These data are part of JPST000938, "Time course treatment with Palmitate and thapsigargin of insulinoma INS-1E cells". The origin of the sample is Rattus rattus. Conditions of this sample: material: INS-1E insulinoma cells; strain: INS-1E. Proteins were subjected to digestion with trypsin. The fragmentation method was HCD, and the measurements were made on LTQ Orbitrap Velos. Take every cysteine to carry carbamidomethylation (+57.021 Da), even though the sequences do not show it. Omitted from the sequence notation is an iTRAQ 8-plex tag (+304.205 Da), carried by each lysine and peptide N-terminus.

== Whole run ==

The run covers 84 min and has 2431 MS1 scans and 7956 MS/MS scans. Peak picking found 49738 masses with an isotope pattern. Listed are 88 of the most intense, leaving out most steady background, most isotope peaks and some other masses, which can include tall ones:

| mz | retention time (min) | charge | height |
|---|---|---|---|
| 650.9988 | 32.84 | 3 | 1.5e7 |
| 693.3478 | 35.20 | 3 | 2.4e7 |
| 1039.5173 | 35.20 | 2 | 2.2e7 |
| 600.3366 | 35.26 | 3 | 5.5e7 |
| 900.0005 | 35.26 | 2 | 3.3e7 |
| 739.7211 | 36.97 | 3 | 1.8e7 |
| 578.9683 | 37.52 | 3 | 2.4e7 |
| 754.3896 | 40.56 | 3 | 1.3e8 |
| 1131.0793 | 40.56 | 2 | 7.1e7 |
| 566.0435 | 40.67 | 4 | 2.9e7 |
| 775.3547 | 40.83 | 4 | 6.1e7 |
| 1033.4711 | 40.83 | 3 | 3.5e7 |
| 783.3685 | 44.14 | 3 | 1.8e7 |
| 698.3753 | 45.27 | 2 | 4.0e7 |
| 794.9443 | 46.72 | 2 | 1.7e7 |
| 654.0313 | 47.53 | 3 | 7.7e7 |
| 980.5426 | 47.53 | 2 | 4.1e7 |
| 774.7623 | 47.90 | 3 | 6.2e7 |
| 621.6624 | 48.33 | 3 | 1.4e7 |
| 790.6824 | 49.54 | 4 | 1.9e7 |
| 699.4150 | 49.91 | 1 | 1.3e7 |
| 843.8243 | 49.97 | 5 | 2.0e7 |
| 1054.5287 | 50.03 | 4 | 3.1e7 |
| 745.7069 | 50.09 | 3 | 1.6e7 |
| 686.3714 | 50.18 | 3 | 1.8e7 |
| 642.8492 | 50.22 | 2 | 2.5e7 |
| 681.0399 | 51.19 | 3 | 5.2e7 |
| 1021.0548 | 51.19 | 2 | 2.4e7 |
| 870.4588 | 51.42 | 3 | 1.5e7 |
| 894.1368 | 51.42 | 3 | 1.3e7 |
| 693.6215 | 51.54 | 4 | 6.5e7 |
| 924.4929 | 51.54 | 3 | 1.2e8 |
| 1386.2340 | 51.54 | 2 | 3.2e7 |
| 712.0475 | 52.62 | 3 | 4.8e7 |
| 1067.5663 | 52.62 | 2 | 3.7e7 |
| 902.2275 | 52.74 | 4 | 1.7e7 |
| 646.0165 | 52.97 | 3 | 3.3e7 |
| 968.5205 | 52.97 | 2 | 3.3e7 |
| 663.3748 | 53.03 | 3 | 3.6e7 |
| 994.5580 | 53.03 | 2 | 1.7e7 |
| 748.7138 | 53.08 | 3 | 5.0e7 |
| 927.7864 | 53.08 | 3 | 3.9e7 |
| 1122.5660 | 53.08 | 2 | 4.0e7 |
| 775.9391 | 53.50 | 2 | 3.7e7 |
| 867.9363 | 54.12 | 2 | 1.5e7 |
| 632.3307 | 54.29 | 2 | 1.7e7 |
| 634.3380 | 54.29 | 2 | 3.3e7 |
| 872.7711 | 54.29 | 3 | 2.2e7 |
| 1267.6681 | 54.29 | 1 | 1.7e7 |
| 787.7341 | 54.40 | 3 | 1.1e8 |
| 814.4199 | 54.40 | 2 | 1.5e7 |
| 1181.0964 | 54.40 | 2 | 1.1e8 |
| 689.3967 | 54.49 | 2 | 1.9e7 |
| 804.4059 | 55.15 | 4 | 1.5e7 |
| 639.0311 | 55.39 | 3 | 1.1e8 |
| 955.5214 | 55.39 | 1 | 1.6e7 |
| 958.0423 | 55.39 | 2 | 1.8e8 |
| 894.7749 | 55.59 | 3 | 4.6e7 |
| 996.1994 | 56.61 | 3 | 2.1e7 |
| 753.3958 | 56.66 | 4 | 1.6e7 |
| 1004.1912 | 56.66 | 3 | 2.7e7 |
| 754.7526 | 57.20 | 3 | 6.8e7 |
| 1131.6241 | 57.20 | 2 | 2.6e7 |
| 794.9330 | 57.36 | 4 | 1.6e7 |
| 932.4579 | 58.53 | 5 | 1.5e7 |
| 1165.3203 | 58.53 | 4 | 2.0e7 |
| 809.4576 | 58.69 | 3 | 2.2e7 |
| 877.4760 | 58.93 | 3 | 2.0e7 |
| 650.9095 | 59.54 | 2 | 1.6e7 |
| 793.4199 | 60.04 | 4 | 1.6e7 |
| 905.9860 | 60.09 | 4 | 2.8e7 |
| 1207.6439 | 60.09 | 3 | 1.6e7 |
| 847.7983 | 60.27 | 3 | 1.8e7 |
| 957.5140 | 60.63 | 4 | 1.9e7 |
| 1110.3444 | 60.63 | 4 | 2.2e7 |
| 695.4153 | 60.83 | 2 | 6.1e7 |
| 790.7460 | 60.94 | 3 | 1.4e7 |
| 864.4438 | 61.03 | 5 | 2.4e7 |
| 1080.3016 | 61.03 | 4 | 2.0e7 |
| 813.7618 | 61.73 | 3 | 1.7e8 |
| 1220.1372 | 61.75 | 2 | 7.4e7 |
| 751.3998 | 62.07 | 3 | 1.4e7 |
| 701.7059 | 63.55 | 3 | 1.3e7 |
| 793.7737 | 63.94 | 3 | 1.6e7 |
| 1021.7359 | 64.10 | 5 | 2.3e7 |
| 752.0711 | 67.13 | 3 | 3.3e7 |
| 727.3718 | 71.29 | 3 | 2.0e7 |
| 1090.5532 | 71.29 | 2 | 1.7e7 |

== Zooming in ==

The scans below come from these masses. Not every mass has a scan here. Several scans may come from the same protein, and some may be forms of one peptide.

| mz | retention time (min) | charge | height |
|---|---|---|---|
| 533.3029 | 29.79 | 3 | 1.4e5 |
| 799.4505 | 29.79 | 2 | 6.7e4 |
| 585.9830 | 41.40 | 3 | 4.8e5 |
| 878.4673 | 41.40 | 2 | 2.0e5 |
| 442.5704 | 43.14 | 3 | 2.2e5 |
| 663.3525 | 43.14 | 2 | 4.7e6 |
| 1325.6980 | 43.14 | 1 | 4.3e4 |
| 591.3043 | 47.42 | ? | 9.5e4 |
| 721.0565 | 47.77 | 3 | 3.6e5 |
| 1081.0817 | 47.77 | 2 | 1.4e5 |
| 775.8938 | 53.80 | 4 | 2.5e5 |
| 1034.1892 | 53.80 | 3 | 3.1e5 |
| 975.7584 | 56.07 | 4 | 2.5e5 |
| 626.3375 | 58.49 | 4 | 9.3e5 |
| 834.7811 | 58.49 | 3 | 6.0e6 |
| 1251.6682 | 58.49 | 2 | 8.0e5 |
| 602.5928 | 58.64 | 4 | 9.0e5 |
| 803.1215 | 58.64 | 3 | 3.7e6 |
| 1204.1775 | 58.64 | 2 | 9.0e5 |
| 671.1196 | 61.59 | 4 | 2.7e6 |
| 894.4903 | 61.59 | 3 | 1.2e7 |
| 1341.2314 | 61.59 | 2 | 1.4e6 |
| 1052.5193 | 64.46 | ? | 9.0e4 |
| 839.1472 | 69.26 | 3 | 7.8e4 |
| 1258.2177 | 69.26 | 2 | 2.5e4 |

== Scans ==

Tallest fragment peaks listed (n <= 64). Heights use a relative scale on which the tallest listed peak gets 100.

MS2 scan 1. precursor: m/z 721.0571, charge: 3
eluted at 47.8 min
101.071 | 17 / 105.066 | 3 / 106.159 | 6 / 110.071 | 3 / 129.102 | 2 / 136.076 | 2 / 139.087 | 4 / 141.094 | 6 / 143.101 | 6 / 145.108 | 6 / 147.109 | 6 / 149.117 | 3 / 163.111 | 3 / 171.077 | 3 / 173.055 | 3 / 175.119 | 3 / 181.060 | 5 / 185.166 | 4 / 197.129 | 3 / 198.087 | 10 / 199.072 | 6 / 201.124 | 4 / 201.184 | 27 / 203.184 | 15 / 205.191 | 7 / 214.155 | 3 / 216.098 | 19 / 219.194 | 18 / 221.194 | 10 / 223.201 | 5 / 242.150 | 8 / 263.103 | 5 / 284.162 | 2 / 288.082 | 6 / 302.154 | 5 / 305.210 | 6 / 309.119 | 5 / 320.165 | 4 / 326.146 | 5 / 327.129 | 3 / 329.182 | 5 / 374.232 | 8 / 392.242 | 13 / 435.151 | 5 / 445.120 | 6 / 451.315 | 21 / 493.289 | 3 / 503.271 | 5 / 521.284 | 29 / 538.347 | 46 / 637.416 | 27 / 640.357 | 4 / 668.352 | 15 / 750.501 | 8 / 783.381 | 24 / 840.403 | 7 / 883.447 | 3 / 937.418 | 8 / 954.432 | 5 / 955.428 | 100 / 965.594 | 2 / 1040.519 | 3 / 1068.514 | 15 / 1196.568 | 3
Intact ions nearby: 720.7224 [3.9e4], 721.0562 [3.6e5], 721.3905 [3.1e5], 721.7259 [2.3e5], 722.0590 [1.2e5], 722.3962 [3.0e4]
Matched peaks:
  451.315 y1
  538.347 y2
  637.416 y3
  750.501 y4
  965.594 y6
  392.242 b1
  521.284 b2
  668.352 b3
  783.381 b4
  840.403 b5
  955.428 b6
  1068.514 b7
  1196.568 b8
  503.271 b2-18
  937.418 b6-18
  493.289 a2
  640.357 a3
  1040.519 a7
  173.055 internal DG
  198.087 internal QS-18
  214.155 internal LQ-28
  216.098 internal QS
  242.150 internal LQ
  263.103 internal FD
  288.082 internal DGD
  329.182 internal LQS
  435.151 internal FDGD
  101.071 immonium Q
  305.210 tag ion
ID: SEFDGDLQSQLVSK
Probability correct: 0.99
From: RCR-type E3 ubiquitin transferase (Mycbp2, A0A8I6A2N3, Rattus norvegicus)

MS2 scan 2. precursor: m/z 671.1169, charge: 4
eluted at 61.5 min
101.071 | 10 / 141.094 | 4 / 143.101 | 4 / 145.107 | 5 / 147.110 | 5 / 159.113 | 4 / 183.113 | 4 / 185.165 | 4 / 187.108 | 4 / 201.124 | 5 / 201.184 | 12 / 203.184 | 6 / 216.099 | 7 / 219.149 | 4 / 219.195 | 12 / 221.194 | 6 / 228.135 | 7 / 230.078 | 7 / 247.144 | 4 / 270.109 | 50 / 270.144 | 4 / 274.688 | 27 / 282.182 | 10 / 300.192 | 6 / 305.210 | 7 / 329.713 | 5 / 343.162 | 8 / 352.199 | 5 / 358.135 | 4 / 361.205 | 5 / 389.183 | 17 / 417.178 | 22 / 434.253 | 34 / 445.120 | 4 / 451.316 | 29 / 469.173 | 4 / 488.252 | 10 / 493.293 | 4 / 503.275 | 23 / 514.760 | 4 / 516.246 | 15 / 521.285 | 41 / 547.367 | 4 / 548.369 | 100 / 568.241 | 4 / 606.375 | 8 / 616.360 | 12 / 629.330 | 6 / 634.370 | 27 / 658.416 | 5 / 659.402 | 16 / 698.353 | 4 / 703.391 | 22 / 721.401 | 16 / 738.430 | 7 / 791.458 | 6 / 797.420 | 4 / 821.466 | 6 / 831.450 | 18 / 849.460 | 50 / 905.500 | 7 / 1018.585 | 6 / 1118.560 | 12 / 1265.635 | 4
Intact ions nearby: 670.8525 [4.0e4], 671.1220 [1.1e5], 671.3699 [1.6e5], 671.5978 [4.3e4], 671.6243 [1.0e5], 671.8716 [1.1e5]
Matched peaks:
  451.316 y1
  548.369 y2
  274.688 y2^2+
  791.458 y4
  905.500 y5
  1018.585 y6
  434.253 b1
  521.285 b2
  634.370 b3
  721.401 b4
  849.460 b5
  1118.560 b8
  1265.635 b9
  658.416 y3-18
  503.275 b2-18
  616.360 b3-18
  703.391 b4-18
  831.450 b5-18
  493.293 a2
  606.375 a3
  821.466 a5
  159.113 internal SV-28
  183.113 internal SL-18
  187.108 internal SV
  201.124 internal SL
  216.099 internal SQ
  219.149 internal FV-28
  228.135 internal LN
  230.078 internal ND
  247.144 internal FV
  270.109 internal PGD
  282.182 internal VLS-18
  300.192 internal VLS
  343.162 internal LND
  358.135 internal NDQ
  417.178 internal PGDF
  516.246 internal PGDFV
  629.330 internal PGDFVL
  101.071 immonium Q
  305.210 tag ion
ID: ESLSQPGDFVLSVLNDQPK
Probability correct: 0.99
From: Tyrosine-protein phosphatase non-receptor type 6 (Ptpn6, P81718, Rattus norvegicus)

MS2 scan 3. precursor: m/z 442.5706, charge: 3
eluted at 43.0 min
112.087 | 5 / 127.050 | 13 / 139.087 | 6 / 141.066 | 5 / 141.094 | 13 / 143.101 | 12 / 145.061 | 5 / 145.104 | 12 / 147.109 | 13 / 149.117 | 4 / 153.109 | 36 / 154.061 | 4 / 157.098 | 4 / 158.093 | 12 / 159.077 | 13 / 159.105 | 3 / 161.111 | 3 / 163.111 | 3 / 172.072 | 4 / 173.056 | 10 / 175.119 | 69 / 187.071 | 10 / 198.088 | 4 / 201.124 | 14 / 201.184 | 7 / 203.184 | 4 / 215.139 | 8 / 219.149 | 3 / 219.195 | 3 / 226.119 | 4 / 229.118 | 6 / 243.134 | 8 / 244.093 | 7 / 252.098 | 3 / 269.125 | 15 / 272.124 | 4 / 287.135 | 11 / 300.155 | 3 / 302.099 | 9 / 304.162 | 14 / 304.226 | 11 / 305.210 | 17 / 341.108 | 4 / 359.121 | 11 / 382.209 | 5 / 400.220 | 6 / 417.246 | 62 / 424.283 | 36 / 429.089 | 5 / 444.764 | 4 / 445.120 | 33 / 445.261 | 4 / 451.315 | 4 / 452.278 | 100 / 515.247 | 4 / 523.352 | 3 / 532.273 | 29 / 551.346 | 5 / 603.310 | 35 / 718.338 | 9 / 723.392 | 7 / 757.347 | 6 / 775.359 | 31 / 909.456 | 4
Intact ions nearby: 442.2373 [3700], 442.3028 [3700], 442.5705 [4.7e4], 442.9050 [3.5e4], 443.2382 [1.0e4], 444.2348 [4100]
Matched peaks:
  175.119 y1
  304.162 y2
  417.246 y3
  532.273 y4
  603.310 y5
  718.338 y6
  775.359 y7
  452.278 b1
  551.346 b2
  723.392 b4
  909.456 b6
  158.093 y1-17
  287.135 y2-17
  400.220 y3-17
  515.247 y4-17
  757.347 y7-18
  424.283 a1
  523.352 a2
  145.061 internal GD-28
  157.098 internal VG
  159.077 internal DA-28
  173.056 internal GD
  187.071 internal DA
  201.124 internal DL-28
  215.139 internal LE-28
  229.118 internal DL
  243.134 internal LE
  244.093 internal GDA
  272.124 internal VGD
  300.155 internal ADL
  302.099 internal DAD
  359.121 internal GDAD
  112.087 immonium R-17
  305.210 tag ion
ID: FVGDADLER
Probability correct: 0.99
From: Catenin delta 1 (Ctnnd1, A0ABK0LIE1, Rattus norvegicus)

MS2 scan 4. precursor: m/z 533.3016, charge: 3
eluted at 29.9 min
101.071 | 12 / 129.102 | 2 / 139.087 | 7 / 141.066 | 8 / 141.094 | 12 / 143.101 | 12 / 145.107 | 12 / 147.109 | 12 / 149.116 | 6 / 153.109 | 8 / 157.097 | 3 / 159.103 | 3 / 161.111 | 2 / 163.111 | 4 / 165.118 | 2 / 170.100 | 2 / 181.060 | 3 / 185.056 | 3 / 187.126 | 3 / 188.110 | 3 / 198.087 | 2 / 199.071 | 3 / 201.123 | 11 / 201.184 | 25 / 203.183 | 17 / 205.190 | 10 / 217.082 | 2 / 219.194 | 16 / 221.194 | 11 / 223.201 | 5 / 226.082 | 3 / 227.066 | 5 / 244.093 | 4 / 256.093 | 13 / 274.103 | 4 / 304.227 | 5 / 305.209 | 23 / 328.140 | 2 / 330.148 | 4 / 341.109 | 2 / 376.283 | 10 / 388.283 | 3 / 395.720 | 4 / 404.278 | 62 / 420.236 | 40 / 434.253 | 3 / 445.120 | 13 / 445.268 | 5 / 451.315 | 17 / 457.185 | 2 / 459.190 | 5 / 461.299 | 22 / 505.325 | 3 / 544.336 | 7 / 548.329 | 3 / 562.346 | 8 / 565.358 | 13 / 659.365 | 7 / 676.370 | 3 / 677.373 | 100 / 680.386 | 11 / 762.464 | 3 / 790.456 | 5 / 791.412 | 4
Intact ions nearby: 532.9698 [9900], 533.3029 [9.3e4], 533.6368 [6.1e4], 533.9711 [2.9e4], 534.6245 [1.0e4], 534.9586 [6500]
Matched peaks:
  451.315 y1
  565.358 y2
  680.386 y3
  404.278 b1
  461.299 b2
  562.346 b3
  677.373 b4
  790.456 b5
  548.329 y2-17
  791.412 y4-17
  395.720 y4-18^2+
  544.336 b3-18
  659.365 b4-18
  376.283 a1
  762.464 a5
  199.071 internal TD-18
  217.082 internal TD
  244.093 internal QD
  256.093 internal GTD-18
  274.103 internal GTD
  101.071 immonium Q
  305.209 tag ion
ID: VGTDIQDNK
Probability correct: 0.99
From: Farnesyl pyrophosphate synthase (Fdps, P05369, Rattus norvegicus)

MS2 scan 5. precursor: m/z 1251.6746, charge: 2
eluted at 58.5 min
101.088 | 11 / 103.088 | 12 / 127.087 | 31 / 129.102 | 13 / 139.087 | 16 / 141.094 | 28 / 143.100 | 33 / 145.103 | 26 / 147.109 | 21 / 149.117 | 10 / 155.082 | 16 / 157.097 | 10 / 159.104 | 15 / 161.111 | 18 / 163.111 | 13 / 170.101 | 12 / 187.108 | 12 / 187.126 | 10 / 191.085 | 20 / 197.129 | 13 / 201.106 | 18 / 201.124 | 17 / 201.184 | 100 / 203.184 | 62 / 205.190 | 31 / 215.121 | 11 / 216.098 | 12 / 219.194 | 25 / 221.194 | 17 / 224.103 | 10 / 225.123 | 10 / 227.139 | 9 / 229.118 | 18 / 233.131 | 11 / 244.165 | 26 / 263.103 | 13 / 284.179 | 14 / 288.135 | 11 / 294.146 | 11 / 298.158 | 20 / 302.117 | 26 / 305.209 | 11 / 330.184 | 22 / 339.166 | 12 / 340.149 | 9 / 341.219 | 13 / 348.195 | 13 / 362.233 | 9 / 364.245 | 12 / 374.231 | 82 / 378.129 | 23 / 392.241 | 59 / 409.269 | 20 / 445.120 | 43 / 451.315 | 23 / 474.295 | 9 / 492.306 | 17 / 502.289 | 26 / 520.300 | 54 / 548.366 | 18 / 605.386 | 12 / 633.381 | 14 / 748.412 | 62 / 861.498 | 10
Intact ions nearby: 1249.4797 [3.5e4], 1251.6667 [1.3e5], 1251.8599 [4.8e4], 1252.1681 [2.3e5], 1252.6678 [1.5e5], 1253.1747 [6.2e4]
Matched peaks:
  451.315 y1
  548.366 y2
  392.241 b1
  520.300 b2
  633.381 b3
  748.412 b4
  861.498 b5
  502.289 b2-18
  364.245 a1
  492.306 a2
  605.386 a3
  216.098 internal ASG
  339.166 internal SGPP
  378.129 internal FDD
  305.209 tag ion
ID: SQLDLFDDVGTFASGPPK
Probability correct: 0.90
From: ADP-ribosylation factor GTPase-activating protein 2 (Arfgap2, Q3MID3, Rattus norvegicus)

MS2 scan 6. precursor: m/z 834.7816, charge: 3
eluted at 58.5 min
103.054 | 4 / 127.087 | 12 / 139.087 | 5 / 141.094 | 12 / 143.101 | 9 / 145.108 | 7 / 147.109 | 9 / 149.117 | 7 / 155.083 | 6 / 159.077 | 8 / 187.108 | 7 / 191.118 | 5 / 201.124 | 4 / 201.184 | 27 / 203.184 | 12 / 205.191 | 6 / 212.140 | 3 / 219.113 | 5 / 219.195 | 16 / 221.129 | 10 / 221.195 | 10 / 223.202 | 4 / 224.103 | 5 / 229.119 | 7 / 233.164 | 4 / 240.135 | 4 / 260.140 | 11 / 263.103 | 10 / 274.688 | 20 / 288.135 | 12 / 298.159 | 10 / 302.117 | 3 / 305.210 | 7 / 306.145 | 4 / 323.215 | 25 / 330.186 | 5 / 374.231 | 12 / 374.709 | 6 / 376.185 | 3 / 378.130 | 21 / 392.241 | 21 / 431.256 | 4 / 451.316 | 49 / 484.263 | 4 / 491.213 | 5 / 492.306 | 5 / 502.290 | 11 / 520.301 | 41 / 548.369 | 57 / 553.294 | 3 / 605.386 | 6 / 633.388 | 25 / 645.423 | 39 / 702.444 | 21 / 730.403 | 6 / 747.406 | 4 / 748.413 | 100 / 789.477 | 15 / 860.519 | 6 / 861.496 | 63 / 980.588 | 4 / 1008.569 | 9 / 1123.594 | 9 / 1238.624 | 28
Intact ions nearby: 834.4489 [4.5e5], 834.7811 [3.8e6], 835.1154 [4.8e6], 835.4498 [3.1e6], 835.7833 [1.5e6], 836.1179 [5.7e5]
The same neutral mass as scan 5, in a different charge state and at about the same time. The peaks in common include that scan's b1, b2, b3, b4, b5, y1 and y2.
Matched peaks:
  451.316 y1
  548.369 y2
  274.688 y2^2+
  645.423 y3
  323.215 y3^2+
  702.444 y4
  789.477 y5
  860.519 y6
  392.241 b1
  520.301 b2
  633.388 b3
  748.413 b4
  861.496 b5
  1008.569 b6
  1123.594 b7
  1238.624 b8
  502.290 b2-18
  730.403 b4-18
  492.306 a2
  605.386 a3
  127.087 internal GP-28
  155.083 internal GP
  159.077 internal GT
  191.118 internal FA-28
  201.124 internal LD-28
  219.113 internal FA
  229.119 internal LD
  263.103 internal FD
  288.135 internal GTF-18
  306.145 internal GTF
  376.185 internal DLF
  378.130 internal FDD
  491.213 internal DLFD
  305.210 tag ion
ID: SQLDLFDDVGTFASGPPK
Probability correct: 0.99
From: ADP-ribosylation factor GTPase-activating protein 2 (Arfgap2, Q3MID3, Rattus norvegicus)

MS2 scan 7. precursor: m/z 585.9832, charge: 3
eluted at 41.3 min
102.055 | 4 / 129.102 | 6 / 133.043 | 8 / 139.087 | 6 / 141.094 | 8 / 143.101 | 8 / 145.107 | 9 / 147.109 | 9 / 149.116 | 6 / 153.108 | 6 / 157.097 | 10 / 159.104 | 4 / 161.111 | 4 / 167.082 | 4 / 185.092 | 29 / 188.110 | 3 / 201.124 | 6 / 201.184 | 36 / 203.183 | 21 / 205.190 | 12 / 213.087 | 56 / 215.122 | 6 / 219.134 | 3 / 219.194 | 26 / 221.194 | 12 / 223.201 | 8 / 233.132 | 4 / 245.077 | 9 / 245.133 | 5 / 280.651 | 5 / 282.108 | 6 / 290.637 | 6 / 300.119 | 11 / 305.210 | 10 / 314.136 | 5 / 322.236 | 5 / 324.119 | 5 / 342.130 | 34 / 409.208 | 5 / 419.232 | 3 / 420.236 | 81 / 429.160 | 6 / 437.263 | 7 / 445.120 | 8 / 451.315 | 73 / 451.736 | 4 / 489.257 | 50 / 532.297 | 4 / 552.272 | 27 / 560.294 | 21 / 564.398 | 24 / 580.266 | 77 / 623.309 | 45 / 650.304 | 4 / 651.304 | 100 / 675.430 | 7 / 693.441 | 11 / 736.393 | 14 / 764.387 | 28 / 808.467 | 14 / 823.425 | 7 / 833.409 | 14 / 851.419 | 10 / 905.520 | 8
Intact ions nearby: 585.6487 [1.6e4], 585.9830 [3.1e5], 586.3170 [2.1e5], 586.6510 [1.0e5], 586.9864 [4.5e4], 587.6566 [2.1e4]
Matched peaks:
  451.315 y1
  564.398 y2
  693.441 y3
  808.467 y4
  905.520 y5
  420.236 b1
  580.266 b2
  651.304 b3
  764.387 b4
  851.419 b5
  675.430 y3-18
  833.409 b5-18
  552.272 a2
  623.309 a3
  736.393 a4
  823.425 a5
  157.097 internal SP-28
  167.082 internal SP-18
  185.092 internal SP
  201.124 internal LS
  213.087 internal PD
  245.077 internal DE
  282.108 internal SPD-18
  300.119 internal SPD
  324.119 internal PDE-18
  342.130 internal PDE
  429.160 internal SPDE
  102.055 immonium E
  133.043 immonium C(cam)
  305.210 tag ion
ID: DCALSPDELK
Probability correct: 0.99
From: Mitochondrial Rho GTPase (Rhot1, A1L1L6, Rattus norvegicus)

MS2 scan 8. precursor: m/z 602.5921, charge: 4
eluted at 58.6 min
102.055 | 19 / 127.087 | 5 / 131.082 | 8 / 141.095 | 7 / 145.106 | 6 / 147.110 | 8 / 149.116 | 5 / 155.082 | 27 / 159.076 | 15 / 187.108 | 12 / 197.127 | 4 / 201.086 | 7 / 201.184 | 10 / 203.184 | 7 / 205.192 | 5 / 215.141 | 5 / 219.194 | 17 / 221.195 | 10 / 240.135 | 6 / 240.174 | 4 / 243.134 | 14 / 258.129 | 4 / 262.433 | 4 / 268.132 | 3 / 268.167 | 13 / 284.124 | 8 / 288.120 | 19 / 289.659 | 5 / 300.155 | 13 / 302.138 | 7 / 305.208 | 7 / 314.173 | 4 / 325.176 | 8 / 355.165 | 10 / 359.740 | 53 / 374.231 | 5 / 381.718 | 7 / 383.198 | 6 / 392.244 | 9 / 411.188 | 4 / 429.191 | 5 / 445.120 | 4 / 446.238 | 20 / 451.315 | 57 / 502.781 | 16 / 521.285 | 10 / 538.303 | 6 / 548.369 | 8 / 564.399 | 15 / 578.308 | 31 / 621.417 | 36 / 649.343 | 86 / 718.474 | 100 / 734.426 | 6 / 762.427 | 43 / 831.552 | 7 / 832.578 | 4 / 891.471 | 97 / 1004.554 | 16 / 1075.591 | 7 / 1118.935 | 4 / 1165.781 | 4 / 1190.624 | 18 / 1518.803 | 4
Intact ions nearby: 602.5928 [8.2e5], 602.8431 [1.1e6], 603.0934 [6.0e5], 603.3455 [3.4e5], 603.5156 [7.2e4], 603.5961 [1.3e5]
Matched peaks:
  451.315 y1
  564.399 y2
  621.417 y3
  718.474 y4
  359.740 y4^2+
  831.552 y5
  392.244 b1
  521.285 b2
  578.308 b3
  649.343 b4
  762.427 b5
  891.471 b6
  1004.554 b7
  1075.591 b8
  1190.624 b9
  734.426 a5
  127.087 internal PG-28
  131.082 internal SA-28
  155.082 internal PG
  159.076 internal SA
  187.108 internal VS
  201.086 internal AE
  215.141 internal LE-28
  243.134 internal LE
  268.167 internal LPG
  284.124 internal DVS-18
  288.120 internal SAE
  300.155 internal LAD
  302.138 internal DVS
  314.173 internal ALE
  429.191 internal ELAD
  102.055 immonium E
  305.208 tag ion
ID: SEGALELADVSAELPGLK
Probability correct: 0.99
From: tRNA (cytosine(34)-C(5))-methyltransferase (Nsun2, D4A3S8, Rattus norvegicus)

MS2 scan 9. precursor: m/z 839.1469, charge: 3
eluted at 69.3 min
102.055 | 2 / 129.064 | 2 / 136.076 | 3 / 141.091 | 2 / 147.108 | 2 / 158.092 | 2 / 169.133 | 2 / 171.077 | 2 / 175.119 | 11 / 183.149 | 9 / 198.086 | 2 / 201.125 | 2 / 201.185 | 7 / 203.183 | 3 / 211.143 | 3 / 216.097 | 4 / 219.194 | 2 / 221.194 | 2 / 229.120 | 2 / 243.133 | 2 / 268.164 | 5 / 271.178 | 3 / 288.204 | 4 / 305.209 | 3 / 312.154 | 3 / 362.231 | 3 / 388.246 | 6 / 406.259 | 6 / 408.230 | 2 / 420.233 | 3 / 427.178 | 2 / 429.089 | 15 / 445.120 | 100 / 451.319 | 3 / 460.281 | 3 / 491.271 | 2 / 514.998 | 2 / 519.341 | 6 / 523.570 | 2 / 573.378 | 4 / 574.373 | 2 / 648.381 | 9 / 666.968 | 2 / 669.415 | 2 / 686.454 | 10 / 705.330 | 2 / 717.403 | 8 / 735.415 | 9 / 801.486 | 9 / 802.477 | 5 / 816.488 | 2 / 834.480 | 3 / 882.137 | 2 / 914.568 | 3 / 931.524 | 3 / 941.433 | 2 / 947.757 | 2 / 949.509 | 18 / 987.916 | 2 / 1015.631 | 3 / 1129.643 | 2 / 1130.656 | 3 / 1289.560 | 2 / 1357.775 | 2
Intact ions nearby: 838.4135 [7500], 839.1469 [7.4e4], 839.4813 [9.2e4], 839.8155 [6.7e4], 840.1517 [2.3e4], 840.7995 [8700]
Matched peaks:
  175.119 y1
  288.204 y2
  460.281 y4
  573.378 y5
  686.454 y6
  801.486 y7
  914.568 y8
  1015.631 y9
  1129.643 y10
  406.259 b1
  519.341 b2
  648.381 b3
  735.415 b4
  834.480 b5
  949.509 b6
  158.092 y1-17
  271.178 y2-17
  669.415 y6-17
  717.403 b4-18
  816.488 b5-18
  931.524 b6-18
  268.164 internal PLG
  312.154 internal VDP
  102.055 immonium E
  305.209 tag ion
  574.373 y5 M+1
  802.477 y7 M+1
ID: TLESVDPLGGLNTIDILTAIR
Probability correct: 0.99
From: Dynamin-1-like protein (Dnm1l, O35303, Rattus norvegicus)

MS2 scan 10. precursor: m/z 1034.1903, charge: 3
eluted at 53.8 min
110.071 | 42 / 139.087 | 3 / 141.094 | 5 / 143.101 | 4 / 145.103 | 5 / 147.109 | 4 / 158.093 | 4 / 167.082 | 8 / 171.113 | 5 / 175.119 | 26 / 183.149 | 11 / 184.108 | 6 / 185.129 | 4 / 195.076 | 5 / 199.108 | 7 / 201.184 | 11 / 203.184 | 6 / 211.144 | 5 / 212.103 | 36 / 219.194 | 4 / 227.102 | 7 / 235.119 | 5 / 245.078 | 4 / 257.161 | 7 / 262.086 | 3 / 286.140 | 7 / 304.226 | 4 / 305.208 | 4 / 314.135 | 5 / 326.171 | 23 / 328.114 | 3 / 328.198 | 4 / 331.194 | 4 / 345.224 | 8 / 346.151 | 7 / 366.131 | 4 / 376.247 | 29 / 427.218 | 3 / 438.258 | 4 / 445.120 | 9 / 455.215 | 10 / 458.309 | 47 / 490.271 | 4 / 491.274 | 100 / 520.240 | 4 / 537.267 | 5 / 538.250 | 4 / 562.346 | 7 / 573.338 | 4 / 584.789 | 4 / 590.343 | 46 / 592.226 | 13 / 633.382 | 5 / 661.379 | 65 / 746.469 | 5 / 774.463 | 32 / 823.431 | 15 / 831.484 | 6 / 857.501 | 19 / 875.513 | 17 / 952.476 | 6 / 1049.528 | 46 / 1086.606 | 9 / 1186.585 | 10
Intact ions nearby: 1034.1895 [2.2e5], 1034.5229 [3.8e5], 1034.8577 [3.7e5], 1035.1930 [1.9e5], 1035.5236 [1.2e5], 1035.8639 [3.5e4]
Matched peaks:
  175.119 y1
  345.224 y3
  458.309 y4
  573.338 y5
  823.431 y7
  952.476 y8
  1049.528 y9
  1186.585 y10
  376.247 b1
  491.274 b2
  590.343 b3
  661.379 b4
  774.463 b5
  875.513 b6
  1086.606 b8
  158.093 y1-17
  257.161 y2-17
  328.198 y3-17
  584.789 y10-18^2+
  857.501 b6-18
  562.346 a3
  633.382 a4
  746.469 a5
  171.113 internal VA
  183.149 internal PL-28
  184.108 internal PN-28
  185.129 internal AL
  199.108 internal TP
  211.144 internal PL
  212.103 internal PN
  227.102 internal PE
  235.119 internal HP
  245.078 internal DE
  262.086 internal TC
  286.140 internal DVA
  314.135 internal PES
  326.171 internal PLD
  366.131 internal SYD
  455.215 internal PLDE
  537.267 internal PNPLD
  592.226 internal PESYD
  110.071 immonium H
  305.208 tag ion
ID: ADVALTPNPLDETCIHPESYDIAVR
Probability correct: 0.99
From: S1 RNA-binding domain-containing protein 1 (Srbd1, D4A9B0, Rattus norvegicus)

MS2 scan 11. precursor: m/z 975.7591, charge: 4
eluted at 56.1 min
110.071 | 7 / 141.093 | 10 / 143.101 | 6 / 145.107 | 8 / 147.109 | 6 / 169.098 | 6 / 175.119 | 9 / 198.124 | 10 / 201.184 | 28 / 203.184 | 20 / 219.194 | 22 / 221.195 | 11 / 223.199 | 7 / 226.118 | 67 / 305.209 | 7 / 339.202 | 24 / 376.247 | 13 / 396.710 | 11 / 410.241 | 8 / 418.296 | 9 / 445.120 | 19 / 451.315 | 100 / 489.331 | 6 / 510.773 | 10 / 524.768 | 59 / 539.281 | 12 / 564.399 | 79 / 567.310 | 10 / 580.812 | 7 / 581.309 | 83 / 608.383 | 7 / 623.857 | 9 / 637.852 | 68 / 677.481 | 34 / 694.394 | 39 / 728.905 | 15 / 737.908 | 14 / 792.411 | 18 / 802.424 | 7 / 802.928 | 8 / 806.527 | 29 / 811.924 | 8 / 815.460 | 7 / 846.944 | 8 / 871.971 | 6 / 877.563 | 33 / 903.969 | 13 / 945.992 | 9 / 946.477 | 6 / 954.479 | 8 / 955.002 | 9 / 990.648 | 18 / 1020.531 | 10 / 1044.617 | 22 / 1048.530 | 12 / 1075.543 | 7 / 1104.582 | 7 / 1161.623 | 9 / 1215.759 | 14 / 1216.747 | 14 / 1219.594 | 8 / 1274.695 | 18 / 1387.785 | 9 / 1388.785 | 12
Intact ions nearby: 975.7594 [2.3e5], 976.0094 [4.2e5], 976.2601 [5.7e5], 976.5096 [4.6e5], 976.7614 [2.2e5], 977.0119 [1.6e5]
Matched peaks:
  451.315 y1
  564.399 y2
  677.481 y3
  806.527 y4
  877.563 y5
  990.648 y6
  1215.759 y8
  608.383 y8^2+
  1104.582 y17^2+
  792.411 b4
  396.710 b4^2+
  1048.530 b6
  524.768 b6^2+
  1161.623 b7
  581.309 b7^2+
  1274.695 b8
  637.852 b8^2+
  1387.785 b9
  694.394 b9^2+
  737.908 b10^2+
  846.944 b12^2+
  903.969 b13^2+
  954.479 b14^2+
  1075.543 b16^2+
  728.905 b10-18^2+
  802.424 b11-18^2+
  1020.531 a6
  198.124 internal PQ-28
  226.118 internal PQ
  339.202 internal PQL
  410.241 internal PQLA
  539.281 internal PQLAE
  305.209 tag ion
  802.928 b11-18^2+ M+1
  1216.747 y8 M+1
  1388.785 b9 M+1
ID: SREDQQLLLSM[+15.9949]ANTLEDGDM[+15.9949]TPQLAEIIK
Probability correct: 0.99
From: Guanine nucleotide-binding protein G(t) subunit alpha-3 (Gnat3, P29348, Rattus norvegicus)

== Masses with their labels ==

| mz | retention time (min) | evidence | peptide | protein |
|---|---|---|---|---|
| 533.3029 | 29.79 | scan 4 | VGTDIQDNK | Fdps |
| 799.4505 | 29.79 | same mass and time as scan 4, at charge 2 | VGTDIQDNK | Fdps |
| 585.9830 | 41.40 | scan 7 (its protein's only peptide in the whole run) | DCALSPDELK | Rhot1 (rests on one peptide) |
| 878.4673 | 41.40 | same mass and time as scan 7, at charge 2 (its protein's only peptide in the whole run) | DCALSPDELK | Rhot1 (rests on one peptide) |
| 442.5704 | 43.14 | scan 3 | FVGDADLER | Ctnnd1 |
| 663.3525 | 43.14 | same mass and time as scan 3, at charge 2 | FVGDADLER | Ctnnd1 |
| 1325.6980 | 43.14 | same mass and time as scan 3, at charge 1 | FVGDADLER | Ctnnd1 |
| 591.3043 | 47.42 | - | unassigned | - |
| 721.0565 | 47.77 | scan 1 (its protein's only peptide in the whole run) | SEFDGDLQSQLVSK | Mycbp2 (rests on one peptide) |
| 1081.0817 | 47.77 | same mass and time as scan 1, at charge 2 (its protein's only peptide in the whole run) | SEFDGDLQSQLVSK | Mycbp2 (rests on one peptide) |
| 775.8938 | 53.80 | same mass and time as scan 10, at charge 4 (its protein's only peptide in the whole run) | ADVALTPNPLDETCIHPESYDIAVR | Srbd1 (rests on one peptide) |
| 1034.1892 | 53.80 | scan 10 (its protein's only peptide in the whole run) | ADVALTPNPLDETCIHPESYDIAVR | Srbd1 (rests on one peptide) |
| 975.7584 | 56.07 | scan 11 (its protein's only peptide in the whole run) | SREDQQLLLSM[+15.9949]ANTLEDGDM[+15.9949]TPQLAEIIK | Gnat3 (rests on one peptide) |
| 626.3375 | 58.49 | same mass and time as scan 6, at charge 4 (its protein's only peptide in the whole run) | SQLDLFDDVGTFASGPPK | Arfgap2 (rests on one peptide) |
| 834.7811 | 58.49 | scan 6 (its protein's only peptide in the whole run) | SQLDLFDDVGTFASGPPK | Arfgap2 (rests on one peptide) |
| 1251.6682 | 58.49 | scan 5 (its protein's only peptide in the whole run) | SQLDLFDDVGTFASGPPK | Arfgap2 (rests on one peptide) |
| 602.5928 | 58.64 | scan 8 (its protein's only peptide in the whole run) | SEGALELADVSAELPGLK | Nsun2 (rests on one peptide) |
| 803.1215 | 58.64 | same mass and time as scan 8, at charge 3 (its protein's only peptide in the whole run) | SEGALELADVSAELPGLK | Nsun2 (rests on one peptide) |
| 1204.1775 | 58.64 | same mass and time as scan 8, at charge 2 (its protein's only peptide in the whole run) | SEGALELADVSAELPGLK | Nsun2 (rests on one peptide) |
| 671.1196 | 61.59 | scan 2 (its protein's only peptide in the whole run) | ESLSQPGDFVLSVLNDQPK | Ptpn6 (rests on one peptide) |
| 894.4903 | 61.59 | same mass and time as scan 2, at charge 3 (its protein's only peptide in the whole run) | ESLSQPGDFVLSVLNDQPK | Ptpn6 (rests on one peptide) |
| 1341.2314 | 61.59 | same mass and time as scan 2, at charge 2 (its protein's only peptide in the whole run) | ESLSQPGDFVLSVLNDQPK | Ptpn6 (rests on one peptide) |
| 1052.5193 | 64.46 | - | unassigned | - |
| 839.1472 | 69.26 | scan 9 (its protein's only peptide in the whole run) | TLESVDPLGGLNTIDILTAIR | Dnm1l (rests on one peptide) |
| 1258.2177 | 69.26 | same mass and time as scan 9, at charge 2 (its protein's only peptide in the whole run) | TLESVDPLGGLNTIDILTAIR | Dnm1l (rests on one peptide) |